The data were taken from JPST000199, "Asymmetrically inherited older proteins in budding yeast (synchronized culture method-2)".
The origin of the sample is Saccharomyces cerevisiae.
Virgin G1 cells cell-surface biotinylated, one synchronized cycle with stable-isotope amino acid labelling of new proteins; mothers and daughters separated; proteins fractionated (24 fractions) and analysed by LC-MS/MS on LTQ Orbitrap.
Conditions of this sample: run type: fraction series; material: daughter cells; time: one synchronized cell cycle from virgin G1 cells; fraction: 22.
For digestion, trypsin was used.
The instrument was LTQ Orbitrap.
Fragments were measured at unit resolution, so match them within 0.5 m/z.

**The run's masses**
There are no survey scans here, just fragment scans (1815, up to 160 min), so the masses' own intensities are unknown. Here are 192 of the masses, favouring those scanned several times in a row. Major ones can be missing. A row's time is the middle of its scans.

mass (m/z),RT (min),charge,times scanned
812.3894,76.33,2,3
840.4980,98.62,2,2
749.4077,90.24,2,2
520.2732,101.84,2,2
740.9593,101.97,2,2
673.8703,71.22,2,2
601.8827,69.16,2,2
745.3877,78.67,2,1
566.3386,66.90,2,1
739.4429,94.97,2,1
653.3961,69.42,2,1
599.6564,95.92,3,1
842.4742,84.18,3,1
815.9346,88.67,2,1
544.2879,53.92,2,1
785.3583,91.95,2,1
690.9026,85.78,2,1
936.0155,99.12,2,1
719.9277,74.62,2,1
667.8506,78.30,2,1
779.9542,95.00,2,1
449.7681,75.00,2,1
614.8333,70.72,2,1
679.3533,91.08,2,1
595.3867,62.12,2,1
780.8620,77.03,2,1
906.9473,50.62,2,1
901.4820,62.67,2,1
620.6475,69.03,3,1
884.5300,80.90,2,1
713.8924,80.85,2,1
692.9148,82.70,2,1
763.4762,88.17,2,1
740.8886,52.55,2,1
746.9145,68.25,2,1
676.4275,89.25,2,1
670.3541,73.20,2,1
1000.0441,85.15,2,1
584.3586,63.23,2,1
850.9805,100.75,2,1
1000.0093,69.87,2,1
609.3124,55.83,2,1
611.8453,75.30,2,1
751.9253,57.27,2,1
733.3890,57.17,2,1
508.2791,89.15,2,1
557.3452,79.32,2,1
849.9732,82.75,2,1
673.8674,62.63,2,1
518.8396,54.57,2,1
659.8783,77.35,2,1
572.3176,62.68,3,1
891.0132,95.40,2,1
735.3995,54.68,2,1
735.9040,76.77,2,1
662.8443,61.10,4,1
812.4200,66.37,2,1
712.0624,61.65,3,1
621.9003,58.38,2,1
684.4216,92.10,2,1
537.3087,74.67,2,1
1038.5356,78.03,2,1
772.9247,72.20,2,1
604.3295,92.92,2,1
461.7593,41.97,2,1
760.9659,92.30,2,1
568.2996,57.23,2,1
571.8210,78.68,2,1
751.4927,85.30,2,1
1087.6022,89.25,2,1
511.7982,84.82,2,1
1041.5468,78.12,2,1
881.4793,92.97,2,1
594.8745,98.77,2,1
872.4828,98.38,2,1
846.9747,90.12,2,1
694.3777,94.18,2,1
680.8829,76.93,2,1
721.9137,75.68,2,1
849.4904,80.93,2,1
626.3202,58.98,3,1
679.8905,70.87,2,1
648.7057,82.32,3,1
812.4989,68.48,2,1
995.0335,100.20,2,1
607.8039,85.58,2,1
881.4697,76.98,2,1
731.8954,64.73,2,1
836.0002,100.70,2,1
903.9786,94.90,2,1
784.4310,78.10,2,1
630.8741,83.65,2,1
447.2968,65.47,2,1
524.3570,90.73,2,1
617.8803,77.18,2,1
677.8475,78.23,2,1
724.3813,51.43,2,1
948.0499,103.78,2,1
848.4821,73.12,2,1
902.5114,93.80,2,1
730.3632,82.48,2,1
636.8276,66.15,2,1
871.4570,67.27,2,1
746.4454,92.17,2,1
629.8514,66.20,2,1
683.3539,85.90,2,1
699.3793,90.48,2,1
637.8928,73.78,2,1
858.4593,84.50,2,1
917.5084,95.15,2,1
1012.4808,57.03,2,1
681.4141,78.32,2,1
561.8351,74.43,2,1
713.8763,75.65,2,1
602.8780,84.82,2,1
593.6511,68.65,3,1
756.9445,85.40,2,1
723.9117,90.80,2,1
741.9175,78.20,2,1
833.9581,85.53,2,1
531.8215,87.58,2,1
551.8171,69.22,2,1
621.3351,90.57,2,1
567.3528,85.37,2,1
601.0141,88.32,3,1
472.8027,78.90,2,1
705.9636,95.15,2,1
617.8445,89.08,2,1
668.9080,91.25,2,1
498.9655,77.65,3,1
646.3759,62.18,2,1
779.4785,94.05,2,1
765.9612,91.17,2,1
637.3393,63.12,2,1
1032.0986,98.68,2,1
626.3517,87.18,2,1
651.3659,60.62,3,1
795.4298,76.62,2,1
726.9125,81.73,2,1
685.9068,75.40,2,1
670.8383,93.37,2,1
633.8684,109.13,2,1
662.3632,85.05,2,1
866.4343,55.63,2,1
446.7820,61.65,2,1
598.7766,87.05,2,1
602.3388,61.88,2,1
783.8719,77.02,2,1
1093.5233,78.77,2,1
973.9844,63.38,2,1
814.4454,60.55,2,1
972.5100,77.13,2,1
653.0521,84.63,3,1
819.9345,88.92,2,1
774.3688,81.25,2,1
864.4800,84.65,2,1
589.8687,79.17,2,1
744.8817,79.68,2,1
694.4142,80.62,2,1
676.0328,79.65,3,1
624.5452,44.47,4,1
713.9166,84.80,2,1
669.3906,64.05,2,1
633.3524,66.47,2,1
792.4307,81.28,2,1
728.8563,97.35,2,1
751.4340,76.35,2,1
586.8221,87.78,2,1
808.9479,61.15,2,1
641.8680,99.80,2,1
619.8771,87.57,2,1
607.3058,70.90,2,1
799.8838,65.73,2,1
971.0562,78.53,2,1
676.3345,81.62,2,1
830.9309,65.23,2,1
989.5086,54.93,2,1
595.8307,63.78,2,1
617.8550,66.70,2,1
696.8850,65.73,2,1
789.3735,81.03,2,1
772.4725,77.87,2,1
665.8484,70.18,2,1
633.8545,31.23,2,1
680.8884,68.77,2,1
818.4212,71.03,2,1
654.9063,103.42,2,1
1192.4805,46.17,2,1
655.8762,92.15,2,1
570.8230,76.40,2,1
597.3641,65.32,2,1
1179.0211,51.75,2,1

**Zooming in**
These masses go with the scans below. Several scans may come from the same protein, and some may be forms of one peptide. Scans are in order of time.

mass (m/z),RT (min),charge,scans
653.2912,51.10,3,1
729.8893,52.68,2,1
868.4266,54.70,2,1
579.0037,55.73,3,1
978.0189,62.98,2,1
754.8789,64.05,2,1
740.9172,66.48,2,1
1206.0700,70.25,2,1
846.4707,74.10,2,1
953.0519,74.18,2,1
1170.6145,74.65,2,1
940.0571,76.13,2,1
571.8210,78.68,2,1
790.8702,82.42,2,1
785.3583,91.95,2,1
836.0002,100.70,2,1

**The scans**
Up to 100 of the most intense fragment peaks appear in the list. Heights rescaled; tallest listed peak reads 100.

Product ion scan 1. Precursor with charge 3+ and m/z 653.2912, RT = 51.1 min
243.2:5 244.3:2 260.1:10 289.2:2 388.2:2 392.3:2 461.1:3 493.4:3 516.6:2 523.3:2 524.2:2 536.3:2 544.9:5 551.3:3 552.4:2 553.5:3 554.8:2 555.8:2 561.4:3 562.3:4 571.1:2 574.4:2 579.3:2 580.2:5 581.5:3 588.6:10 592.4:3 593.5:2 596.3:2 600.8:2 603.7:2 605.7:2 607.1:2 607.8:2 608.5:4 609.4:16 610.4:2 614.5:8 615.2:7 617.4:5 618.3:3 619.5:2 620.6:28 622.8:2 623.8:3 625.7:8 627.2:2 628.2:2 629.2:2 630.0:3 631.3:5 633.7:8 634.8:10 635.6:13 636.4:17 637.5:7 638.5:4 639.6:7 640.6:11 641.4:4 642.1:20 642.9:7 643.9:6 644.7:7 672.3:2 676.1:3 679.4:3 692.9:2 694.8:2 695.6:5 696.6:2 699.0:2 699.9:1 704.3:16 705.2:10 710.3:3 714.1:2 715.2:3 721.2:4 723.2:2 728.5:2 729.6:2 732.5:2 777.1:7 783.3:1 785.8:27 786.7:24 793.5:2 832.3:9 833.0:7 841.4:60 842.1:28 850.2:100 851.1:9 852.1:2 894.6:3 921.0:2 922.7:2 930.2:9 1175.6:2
Ion assignments:
260.1 → b2
493.4 → y4
544.9 → y10++
551.3 → b4
552.4 → b4 M+1
588.6 → y11++
592.4 → y5
593.5 → y5 M+1
620.6 → y16+++
640.6 → b11++
679.4 → y6
704.3 → y13++
785.8 → y14++
793.5 → y7
841.4 → y15-H2O++ or y15-NH3++
850.2 → y15++
894.6 → y8
930.2 → y16++
Ranked matches:
- VC(+57.02)QYTMSGHTNSVSC(+57.02)VK	99%

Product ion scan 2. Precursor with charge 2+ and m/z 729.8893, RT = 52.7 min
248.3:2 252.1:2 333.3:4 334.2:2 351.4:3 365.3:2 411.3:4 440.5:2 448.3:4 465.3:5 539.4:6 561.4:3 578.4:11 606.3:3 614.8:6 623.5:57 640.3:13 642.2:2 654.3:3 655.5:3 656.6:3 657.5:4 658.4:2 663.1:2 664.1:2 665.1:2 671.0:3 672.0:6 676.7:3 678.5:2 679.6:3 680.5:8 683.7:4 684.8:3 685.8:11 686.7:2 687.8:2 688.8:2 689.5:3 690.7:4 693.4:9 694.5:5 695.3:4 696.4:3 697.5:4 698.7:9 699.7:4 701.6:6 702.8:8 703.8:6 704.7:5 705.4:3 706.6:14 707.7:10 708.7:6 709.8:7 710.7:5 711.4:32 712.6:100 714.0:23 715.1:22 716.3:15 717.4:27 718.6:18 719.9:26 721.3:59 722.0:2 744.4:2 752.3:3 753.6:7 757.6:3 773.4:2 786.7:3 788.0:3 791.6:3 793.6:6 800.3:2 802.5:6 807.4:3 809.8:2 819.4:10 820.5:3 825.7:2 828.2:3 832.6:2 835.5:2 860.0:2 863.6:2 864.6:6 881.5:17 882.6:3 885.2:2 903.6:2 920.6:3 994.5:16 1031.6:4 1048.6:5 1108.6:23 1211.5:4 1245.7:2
Ion assignments:
248.3 → y2
333.3 → b3-H2O
411.3 → y3
539.4 → y5
578.4 → b5
623.5 → y11++
640.3 → y6
706.6 → b6
721.3 → p-H2O++
802.5 → b7-NH3
819.4 → b7
820.5 → b7 M+1
864.6 → y8-NH3
881.5 → y8
882.6 → y8 M+1
920.6 → b8
994.5 → y9
1031.6 → b10-NH3
1048.6 → b10
1108.6 → y10
1245.7 → y11
Ranked matches:
- VNHNIQITGAYTK	99%

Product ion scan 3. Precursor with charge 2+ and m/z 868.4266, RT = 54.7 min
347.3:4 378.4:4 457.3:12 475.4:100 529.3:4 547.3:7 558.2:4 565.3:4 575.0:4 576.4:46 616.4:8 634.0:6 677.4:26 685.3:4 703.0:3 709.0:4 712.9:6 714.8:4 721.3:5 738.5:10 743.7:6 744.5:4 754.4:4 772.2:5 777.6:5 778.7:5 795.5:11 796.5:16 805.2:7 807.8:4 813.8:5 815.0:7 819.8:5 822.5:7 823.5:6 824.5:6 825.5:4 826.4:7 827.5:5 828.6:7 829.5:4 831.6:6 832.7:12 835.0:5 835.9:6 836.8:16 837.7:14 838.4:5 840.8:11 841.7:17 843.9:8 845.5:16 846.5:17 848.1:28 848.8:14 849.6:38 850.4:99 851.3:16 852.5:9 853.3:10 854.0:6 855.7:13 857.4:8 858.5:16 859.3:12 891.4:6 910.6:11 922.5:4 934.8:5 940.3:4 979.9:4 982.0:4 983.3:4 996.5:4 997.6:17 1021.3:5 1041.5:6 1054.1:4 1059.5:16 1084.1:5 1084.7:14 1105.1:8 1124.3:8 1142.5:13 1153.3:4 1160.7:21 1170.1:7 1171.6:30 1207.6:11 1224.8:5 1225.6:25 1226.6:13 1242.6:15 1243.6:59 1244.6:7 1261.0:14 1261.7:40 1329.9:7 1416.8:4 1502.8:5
Ion assignments:
547.3 → b6-H2O
721.3 → b8-H2O
796.5 → y8
826.4 → b9
827.5 → b9 M+1
910.6 → y9
922.5 → b10-H2O
940.3 → b10
997.6 → y10
1084.7 → y11
1171.6 → y12
1225.6 → y13-NH3
1226.6 → y13-NH3 M+1
1242.6 → y13
1416.8 → y15
Ranked matches:
- FTASSASSSNLTTPGSSK(+6.02)	90%

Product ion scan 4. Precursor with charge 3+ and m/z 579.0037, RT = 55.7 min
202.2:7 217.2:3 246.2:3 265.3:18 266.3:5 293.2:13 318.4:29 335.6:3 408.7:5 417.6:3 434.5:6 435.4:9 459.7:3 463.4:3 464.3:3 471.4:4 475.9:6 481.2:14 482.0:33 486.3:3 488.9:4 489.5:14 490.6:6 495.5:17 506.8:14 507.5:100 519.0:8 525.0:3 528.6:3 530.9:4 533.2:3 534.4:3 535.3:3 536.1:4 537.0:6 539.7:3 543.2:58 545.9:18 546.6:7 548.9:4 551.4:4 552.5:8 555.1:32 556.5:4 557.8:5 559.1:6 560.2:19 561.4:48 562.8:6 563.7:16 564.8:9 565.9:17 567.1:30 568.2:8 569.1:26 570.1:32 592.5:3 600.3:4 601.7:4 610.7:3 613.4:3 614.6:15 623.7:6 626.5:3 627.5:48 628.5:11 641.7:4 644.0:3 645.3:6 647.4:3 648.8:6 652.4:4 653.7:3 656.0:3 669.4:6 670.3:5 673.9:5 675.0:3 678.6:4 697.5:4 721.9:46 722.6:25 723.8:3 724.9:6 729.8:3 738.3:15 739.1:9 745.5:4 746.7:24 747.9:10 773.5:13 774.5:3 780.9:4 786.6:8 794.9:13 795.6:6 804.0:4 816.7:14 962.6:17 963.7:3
Ion assignments:
265.3 → a2
293.2 → b2
482.0 → y14+++
495.5 → b8++
545.9 → y11++
614.6 → y12++
645.3 → b5
721.9 → y14++
746.7 → y8
Ranked matches:
- YESQHK(+6.02)PLLGGGPVIK(+6.02)	98%

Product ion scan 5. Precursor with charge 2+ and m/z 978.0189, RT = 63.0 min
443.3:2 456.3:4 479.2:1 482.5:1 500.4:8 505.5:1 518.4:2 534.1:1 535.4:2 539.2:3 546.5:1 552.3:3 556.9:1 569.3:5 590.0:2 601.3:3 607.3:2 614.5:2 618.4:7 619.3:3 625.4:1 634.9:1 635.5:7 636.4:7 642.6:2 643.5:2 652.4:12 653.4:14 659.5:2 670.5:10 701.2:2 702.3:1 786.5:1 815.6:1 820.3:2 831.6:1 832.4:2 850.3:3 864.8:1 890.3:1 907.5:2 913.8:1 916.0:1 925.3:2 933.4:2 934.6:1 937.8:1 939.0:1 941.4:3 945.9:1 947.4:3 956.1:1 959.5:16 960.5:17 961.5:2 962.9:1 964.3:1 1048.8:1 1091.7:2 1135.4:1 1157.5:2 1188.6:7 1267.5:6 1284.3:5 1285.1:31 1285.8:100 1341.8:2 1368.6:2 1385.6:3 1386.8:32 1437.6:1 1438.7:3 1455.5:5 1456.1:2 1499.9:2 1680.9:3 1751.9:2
Ion assignments:
456.3 → b4
552.3 → b5-NH3
569.3 → b5
642.6 → a6
643.5 → y14++
652.4 → b6-H2O
653.4 → b6-NH3
670.5 → b6
907.5 → y10
1188.6 → y13
1285.8 → y14
1386.8 → y15
Ranked matches:
- INNNITPPPSSSLNPGAAGK(+6.02)	90%

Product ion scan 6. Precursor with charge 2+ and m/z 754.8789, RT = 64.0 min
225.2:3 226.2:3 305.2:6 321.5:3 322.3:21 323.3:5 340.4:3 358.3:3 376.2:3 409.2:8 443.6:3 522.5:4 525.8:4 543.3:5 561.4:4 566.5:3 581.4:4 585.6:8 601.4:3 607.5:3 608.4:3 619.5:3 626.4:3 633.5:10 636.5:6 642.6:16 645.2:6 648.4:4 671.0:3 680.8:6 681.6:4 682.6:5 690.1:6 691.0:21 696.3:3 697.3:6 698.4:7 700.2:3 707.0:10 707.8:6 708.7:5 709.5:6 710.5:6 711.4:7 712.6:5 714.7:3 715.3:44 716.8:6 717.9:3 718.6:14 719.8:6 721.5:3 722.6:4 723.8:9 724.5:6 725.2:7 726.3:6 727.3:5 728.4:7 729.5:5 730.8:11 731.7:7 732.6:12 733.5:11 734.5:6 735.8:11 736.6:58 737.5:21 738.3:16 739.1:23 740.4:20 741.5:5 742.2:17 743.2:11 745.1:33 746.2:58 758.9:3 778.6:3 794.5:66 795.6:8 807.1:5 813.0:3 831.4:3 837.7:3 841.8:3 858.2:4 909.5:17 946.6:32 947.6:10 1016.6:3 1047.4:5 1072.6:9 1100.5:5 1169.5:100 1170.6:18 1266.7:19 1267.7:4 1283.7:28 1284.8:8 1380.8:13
Ion assignments:
322.3 → b3-H2O
340.4 → b3
409.2 → y3
522.5 → y4
585.6 → y10++
633.5 → y11-H2O++
636.5 → y5
642.6 → y11++
691.0 → y12++
697.3 → b6-H2O
698.4 → b6-NH3
715.3 → b6
746.2 → p-H2O++
794.5 → y7
795.6 → y7 M+1
909.5 → y8
1072.6 → y9
1100.5 → b10
1169.5 → y10
1170.6 → y10 M+1
1266.7 → y11-NH3
1267.7 → y11-NH3 M+1
1283.7 → y11
1284.8 → y11 M+1
1380.8 → y12
Ranked matches:
- KPNPYDSANIFSR	99%

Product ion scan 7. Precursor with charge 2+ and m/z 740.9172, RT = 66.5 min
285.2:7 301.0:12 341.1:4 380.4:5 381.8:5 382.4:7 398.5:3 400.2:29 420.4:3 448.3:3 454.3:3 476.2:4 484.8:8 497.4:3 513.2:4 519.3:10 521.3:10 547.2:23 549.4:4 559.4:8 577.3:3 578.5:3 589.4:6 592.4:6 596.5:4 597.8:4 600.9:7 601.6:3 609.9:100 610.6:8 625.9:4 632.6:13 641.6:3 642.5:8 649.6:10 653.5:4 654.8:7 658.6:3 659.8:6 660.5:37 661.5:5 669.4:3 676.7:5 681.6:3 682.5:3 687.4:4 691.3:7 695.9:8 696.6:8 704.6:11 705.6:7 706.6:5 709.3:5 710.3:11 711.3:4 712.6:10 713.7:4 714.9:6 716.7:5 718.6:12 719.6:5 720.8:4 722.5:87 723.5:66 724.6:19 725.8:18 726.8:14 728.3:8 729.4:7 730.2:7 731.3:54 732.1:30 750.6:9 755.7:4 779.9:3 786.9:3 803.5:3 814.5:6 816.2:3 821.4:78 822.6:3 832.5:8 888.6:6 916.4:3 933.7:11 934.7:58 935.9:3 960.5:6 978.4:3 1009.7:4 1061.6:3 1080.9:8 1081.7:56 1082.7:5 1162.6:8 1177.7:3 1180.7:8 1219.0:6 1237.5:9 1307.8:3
Ion assignments:
400.2 → b3
420.4 → y4
519.3 → a4
521.3 → y5
547.2 → b4
609.9 → y11++
642.5 → b5-H2O
649.6 → y6
660.5 → b5
661.5 → b5 M+1
731.3 → b6
750.6 → y7
803.5 → y8-H2O
814.5 → b7-H2O
821.4 → y8
822.6 → y8 M+1
832.5 → b7
934.7 → y9
960.5 → b8
1061.6 → b9
1081.7 → y10
1082.7 → y10 M+1
Ranked matches:
- VYHFIATQTLGPK(+6.02)	99%

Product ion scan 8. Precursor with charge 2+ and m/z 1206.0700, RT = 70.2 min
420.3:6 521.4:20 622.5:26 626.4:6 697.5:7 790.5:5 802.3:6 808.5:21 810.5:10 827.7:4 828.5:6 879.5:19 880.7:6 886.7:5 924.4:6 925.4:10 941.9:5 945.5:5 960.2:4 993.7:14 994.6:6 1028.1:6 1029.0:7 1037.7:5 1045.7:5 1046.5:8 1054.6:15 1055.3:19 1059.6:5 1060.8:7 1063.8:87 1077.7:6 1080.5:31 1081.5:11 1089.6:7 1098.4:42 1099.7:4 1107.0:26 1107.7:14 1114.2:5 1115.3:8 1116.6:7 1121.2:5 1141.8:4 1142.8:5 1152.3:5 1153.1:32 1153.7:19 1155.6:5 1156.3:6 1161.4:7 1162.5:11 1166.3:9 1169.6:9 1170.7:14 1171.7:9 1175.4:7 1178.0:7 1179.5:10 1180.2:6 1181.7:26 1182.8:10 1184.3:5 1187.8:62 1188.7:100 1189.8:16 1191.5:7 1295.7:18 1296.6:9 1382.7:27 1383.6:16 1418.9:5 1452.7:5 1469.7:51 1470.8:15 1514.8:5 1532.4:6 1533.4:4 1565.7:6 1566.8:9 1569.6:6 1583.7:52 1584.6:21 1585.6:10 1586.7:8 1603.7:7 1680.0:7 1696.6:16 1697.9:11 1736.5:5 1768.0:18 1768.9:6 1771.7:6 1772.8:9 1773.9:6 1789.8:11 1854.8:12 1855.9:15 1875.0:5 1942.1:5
Ion assignments:
420.3 → y4
521.4 → y5
622.5 → y6
626.4 → b7-H2O
697.5 → b8-H2O
790.5 → y7-H2O
808.5 → y7
810.5 → b9-H2O
828.5 → b9
879.5 → y8
880.7 → y8 M+1
924.4 → b10-H2O
925.4 → b10-NH3
993.7 → y9
994.6 → y9 M+1
1054.6 → y21-H2O++
1063.8 → y21++
1080.5 → y10
1081.5 → y10 M+1
1098.4 → y22-H2O++ or b12-H2O
1107.0 → y22++
1116.6 → b12
1155.6 → y23++
1181.7 → y11
1182.8 → y11 M+1
1295.7 → y12
1296.6 → y12 M+1
1382.7 → y13
1383.6 → y13 M+1
1452.7 → y14-NH3
1469.7 → y14
1470.8 → y14 M+1
1514.8 → b16-H2O
1565.7 → y15-H2O
1566.8 → y15-NH3
1583.7 → y15
1584.6 → y15 M+1
1603.7 → b17
1768.0 → y17
1768.9 → y17 M+1
1772.8 → b18-NH3
1773.9 → b18-NH3 M+1
1789.8 → b18
1854.8 → y18
1855.9 → y18 M+1
1942.1 → y19
Ranked matches:
- TPSPSSSALNSSNTSNAWTTVSSK	99%

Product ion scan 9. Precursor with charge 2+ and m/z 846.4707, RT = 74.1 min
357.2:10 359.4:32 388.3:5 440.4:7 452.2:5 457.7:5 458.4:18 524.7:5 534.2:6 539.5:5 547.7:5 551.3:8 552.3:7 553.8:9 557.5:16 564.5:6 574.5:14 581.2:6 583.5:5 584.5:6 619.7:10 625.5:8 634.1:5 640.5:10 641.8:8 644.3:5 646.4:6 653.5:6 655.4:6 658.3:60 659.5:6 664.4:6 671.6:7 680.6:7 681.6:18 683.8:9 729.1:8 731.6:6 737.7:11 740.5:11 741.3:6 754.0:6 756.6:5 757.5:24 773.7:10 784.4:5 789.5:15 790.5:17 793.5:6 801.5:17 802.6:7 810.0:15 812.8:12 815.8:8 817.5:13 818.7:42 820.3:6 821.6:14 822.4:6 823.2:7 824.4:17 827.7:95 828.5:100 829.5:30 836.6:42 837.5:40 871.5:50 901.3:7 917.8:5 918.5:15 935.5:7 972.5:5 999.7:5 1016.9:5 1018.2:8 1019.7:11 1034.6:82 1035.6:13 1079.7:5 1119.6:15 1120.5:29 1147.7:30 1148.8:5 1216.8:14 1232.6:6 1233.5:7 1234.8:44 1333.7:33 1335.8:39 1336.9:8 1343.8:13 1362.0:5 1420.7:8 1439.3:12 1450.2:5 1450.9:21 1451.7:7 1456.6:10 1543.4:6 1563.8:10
Ion assignments:
357.2 → b3
359.4 → y3
458.4 → y4 or b4
539.5 → y5-H2O
557.5 → y5
574.5 → y10++
640.5 → b6-H2O or y6-H2O
658.3 → y6 or b6
740.5 → y7-NH3
757.5 → y7
773.7 → y14-H2O++
793.5 → a7
821.6 → b7
822.4 → b7 M+1
871.5 → y8
918.5 → b8-NH3
935.5 → b8
1034.6 → y9
1035.6 → y9 M+1
1147.7 → y10
1148.8 → y10 M+1
1216.8 → b11-H2O or y11-H2O
1234.8 → y11
1333.7 → b12
1335.8 → y12
1336.9 → y12 M+1
1450.9 → y13
1451.7 → y13 M+1
1563.8 → y14
Ranked matches:
- KLDTSLYNVTVVSPR	99%

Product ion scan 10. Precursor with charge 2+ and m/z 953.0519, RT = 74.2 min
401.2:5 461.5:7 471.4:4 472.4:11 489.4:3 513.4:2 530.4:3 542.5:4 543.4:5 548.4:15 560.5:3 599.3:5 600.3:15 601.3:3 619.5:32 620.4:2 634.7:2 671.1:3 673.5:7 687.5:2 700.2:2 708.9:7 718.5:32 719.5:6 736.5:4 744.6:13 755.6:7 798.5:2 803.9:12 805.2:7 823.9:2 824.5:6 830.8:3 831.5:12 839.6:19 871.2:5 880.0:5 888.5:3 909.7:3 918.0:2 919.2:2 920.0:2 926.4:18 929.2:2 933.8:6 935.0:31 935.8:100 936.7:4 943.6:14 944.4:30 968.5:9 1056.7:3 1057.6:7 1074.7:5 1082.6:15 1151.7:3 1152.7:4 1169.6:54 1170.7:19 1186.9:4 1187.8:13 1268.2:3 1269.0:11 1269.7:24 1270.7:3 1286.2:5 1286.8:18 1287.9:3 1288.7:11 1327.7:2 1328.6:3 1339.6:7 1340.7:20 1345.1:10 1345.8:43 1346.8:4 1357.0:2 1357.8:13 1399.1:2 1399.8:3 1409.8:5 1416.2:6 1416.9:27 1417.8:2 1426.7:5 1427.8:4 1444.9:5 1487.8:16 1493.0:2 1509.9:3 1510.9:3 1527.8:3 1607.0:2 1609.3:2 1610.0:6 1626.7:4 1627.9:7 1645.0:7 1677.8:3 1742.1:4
Ion assignments:
543.4 → y4-NH3
560.5 → y4
673.5 → y5
944.4 → p-H2O++
968.5 → y8-H2O
1327.7 → b12-H2O
1345.8 → b12
1346.8 → b12 M+1
1444.9 → y12
Ranked matches:
- M(+15.99)VLTTM(+15.99)IPTVLLTKRR	55%

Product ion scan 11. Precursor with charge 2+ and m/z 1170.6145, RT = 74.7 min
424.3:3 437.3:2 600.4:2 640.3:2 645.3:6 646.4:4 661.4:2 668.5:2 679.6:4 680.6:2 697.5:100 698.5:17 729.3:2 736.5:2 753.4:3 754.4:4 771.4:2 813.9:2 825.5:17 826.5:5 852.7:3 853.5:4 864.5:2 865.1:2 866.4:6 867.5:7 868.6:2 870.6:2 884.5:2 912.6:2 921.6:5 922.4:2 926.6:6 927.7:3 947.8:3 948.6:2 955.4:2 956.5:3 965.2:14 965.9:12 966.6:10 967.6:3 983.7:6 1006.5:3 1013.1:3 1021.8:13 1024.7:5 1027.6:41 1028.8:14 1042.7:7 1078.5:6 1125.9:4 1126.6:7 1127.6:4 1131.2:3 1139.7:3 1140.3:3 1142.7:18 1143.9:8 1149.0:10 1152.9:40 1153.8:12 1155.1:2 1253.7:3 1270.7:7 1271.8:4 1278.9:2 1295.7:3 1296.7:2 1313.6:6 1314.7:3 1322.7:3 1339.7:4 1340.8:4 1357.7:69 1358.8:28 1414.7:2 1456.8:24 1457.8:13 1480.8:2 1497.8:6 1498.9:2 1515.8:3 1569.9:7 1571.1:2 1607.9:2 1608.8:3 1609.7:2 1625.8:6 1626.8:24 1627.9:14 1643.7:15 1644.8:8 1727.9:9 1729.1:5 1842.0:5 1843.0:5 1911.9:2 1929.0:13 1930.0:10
Ion assignments:
437.3 → y3
600.4 → y4
697.5 → y5
698.5 → y5 M+1
753.4 → b9-H2O
754.4 → b9-NH3
771.4 → b9
825.5 → y6
826.5 → y6 M+1
864.5 → y15++
866.4 → b10-H2O
867.5 → b10-NH3
868.6 → b10-NH3 M+1
884.5 → b10
921.6 → y16++
926.6 → y7
927.7 → y7 M+1
965.2 → y17++
983.7 → b11
1021.8 → y18++
1027.6 → y8
1028.8 → y8 M+1
1042.7 → a12
1142.7 → y9
1143.9 → y9 M+1
1253.7 → y10-NH3
1270.7 → y10
1271.8 → y10 M+1
1295.7 → b14-H2O
1313.6 → b14
1314.7 → b14 M+1
1339.7 → y11-H2O
1340.8 → y11-H2O M+1
1357.7 → y11
1358.8 → y11 M+1
1414.7 → b15
1456.8 → y12
1457.8 → y12 M+1
1497.8 → b16-H2O
1515.8 → b16
1569.9 → y13
1571.1 → y13 M+1
1625.8 → b17-H2O
1626.8 → y14
1627.9 → y14 M+1
1727.9 → y15
1729.1 → y15 M+1
1842.0 → y16
1843.0 → y16 M+1
1911.9 → y17-NH3
1929.0 → y17
1930.0 → y17 M+1
Ranked matches:
- GGAIISNTGLVSQDTTKPYYVR	99%

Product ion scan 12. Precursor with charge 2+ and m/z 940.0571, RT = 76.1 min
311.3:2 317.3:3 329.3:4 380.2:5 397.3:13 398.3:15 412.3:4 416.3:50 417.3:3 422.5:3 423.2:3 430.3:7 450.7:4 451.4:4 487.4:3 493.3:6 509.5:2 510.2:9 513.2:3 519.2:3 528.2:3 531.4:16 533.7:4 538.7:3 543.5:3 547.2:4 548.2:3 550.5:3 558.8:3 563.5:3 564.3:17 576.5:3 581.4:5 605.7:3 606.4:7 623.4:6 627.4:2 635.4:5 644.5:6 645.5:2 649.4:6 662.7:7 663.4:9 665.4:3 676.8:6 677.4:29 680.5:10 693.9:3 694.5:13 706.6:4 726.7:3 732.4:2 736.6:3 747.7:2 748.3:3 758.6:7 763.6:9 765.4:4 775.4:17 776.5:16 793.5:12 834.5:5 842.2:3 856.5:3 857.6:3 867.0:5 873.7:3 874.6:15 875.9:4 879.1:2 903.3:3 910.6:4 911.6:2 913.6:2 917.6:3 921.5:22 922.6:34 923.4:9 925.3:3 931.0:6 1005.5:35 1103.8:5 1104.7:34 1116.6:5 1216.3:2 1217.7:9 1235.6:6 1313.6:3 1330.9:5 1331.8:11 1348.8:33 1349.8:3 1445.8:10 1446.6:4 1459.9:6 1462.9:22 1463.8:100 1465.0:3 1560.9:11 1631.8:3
Ion assignments: none
Ranked matches: no peptide assigned

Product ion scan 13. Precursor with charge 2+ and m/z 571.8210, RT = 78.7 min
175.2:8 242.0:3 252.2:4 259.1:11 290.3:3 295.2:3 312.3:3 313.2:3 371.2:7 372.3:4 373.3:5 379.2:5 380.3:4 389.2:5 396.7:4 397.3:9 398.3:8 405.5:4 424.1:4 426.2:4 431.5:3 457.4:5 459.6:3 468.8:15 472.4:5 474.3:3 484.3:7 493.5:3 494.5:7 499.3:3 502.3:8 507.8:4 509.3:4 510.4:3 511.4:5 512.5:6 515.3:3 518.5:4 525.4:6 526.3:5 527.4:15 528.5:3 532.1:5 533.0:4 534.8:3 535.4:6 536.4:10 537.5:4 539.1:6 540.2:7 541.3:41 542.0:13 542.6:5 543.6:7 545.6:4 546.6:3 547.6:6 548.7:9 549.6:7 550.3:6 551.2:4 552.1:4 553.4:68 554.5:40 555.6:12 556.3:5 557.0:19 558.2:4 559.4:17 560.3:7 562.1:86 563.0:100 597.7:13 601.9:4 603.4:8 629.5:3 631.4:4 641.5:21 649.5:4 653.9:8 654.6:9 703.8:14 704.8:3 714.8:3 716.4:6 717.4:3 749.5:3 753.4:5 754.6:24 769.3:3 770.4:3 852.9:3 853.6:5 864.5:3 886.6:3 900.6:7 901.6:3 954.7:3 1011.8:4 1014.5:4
Ion assignments:
290.3 → b3
371.2 → b4-H2O
389.2 → b4
484.3 → b5-H2O
494.5 → y4
502.3 → b5
563.0 → p-H2O++
631.4 → b6-H2O
641.5 → y5
649.5 → b6
754.6 → y6
853.6 → y7
954.7 → y8
1011.8 → y9
Ranked matches:
- MGTVIFNLNK(+6.02)	99%

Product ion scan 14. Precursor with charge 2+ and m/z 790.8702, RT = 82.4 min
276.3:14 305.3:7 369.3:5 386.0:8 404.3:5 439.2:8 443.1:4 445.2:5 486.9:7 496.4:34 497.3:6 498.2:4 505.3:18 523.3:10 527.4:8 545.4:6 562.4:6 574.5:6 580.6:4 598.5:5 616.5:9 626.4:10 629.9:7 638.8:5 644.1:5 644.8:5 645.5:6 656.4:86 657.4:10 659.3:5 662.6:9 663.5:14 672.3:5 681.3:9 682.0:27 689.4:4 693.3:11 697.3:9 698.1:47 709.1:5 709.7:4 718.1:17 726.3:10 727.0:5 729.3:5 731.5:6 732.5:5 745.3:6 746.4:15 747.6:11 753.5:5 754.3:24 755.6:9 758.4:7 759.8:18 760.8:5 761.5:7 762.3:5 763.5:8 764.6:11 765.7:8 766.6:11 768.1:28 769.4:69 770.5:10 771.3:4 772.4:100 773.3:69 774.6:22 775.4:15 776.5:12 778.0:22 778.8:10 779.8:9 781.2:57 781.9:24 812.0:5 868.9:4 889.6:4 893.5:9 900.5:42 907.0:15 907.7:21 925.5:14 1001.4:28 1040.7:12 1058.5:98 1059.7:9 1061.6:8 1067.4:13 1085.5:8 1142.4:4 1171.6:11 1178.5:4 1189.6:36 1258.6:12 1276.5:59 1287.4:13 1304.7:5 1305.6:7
Ion assignments: none
Ranked matches: not identified

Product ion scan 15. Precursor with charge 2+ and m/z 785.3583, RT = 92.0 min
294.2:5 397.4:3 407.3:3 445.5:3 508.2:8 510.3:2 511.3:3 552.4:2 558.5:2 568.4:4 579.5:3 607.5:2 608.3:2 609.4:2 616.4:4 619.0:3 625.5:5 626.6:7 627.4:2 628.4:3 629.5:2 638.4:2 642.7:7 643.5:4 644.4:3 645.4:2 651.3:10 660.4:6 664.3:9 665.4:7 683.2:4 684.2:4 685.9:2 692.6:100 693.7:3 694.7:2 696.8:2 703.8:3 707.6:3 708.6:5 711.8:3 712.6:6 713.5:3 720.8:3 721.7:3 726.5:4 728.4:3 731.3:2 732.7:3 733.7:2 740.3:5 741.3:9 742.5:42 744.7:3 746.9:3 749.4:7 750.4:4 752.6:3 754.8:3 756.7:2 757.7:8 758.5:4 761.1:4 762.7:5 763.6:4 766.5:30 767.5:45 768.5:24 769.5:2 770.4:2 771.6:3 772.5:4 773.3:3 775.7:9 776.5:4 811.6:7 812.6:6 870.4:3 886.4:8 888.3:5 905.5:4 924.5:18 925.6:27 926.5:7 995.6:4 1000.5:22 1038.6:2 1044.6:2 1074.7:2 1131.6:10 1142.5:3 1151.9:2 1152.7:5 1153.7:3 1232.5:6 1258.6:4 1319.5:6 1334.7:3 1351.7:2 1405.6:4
Ion assignments:
294.2 → y2
407.3 → y3
508.2 → y4
651.3 → y11-H2O++
726.5 → y6
886.4 → y7
1000.5 → y8
1131.6 → y9
1232.5 → y10
1405.6 → b12-H2O
Ranked matches:
- YSSTMNC(+57.02)FATIFK	90%

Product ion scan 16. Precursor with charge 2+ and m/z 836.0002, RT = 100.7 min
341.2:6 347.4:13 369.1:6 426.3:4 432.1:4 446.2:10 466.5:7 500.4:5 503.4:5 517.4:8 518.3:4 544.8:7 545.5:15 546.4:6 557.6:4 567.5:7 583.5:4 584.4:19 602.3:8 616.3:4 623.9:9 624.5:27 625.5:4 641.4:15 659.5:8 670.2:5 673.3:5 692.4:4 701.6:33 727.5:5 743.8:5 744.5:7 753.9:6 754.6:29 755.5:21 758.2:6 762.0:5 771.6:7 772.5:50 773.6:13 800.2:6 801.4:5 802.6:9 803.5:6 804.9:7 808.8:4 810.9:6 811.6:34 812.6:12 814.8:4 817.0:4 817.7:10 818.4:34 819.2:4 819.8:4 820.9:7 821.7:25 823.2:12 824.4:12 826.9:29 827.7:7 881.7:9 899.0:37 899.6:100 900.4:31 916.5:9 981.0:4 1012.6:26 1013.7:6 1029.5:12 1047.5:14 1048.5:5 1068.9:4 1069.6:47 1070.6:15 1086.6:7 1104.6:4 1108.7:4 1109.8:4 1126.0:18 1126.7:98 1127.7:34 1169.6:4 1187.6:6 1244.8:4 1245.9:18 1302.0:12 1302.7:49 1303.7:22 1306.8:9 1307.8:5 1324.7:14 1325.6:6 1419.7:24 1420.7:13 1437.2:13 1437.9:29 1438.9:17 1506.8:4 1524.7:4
Ion assignments: none
Ranked matches: no confident match

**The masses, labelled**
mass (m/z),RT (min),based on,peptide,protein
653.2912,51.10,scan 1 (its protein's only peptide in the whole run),VC(+57.02)QYTMSGHTNSVSC(+57.02)VK,RSA4 (rests on one peptide)
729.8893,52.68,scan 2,VNHNIQITGAYTK,SPA2
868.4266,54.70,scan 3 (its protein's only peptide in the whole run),FTASSASSSNLTTPGSSK(+6.02),GIN4 (rests on one peptide)
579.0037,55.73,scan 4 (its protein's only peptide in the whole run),YESQHK(+6.02)PLLGGGPVIK(+6.02),APE4 (rests on one peptide)
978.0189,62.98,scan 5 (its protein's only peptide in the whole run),INNNITPPPSSSLNPGAAGK(+6.02),GAT1 (rests on one peptide)
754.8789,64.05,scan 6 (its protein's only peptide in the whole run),KPNPYDSANIFSR,YCF1 (rests on one peptide)
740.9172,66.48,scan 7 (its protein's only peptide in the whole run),VYHFIATQTLGPK(+6.02),GCD6 (rests on one peptide)
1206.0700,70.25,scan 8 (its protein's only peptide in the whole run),TPSPSSSALNSSNTSNAWTTVSSK,SYH1 (rests on one peptide)
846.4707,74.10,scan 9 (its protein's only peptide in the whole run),KLDTSLYNVTVVSPR,NDE2 (rests on one peptide)
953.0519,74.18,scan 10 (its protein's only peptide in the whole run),M(+15.99)VLTTM(+15.99)IPTVLLTKRR (uncertain),"YMR173W-A, if the peptide is right (rests on one peptide)"
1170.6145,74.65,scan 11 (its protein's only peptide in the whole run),GGAIISNTGLVSQDTTKPYYVR,ATF2 (rests on one peptide)
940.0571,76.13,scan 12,unlabelled,-
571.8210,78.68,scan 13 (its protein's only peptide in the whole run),MGTVIFNLNK(+6.02),TCB2 (rests on one peptide)
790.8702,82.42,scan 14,unlabelled,-
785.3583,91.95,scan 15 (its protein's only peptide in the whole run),YSSTMNC(+57.02)FATIFK,CTP1 (rests on one peptide)
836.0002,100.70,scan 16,unlabelled,-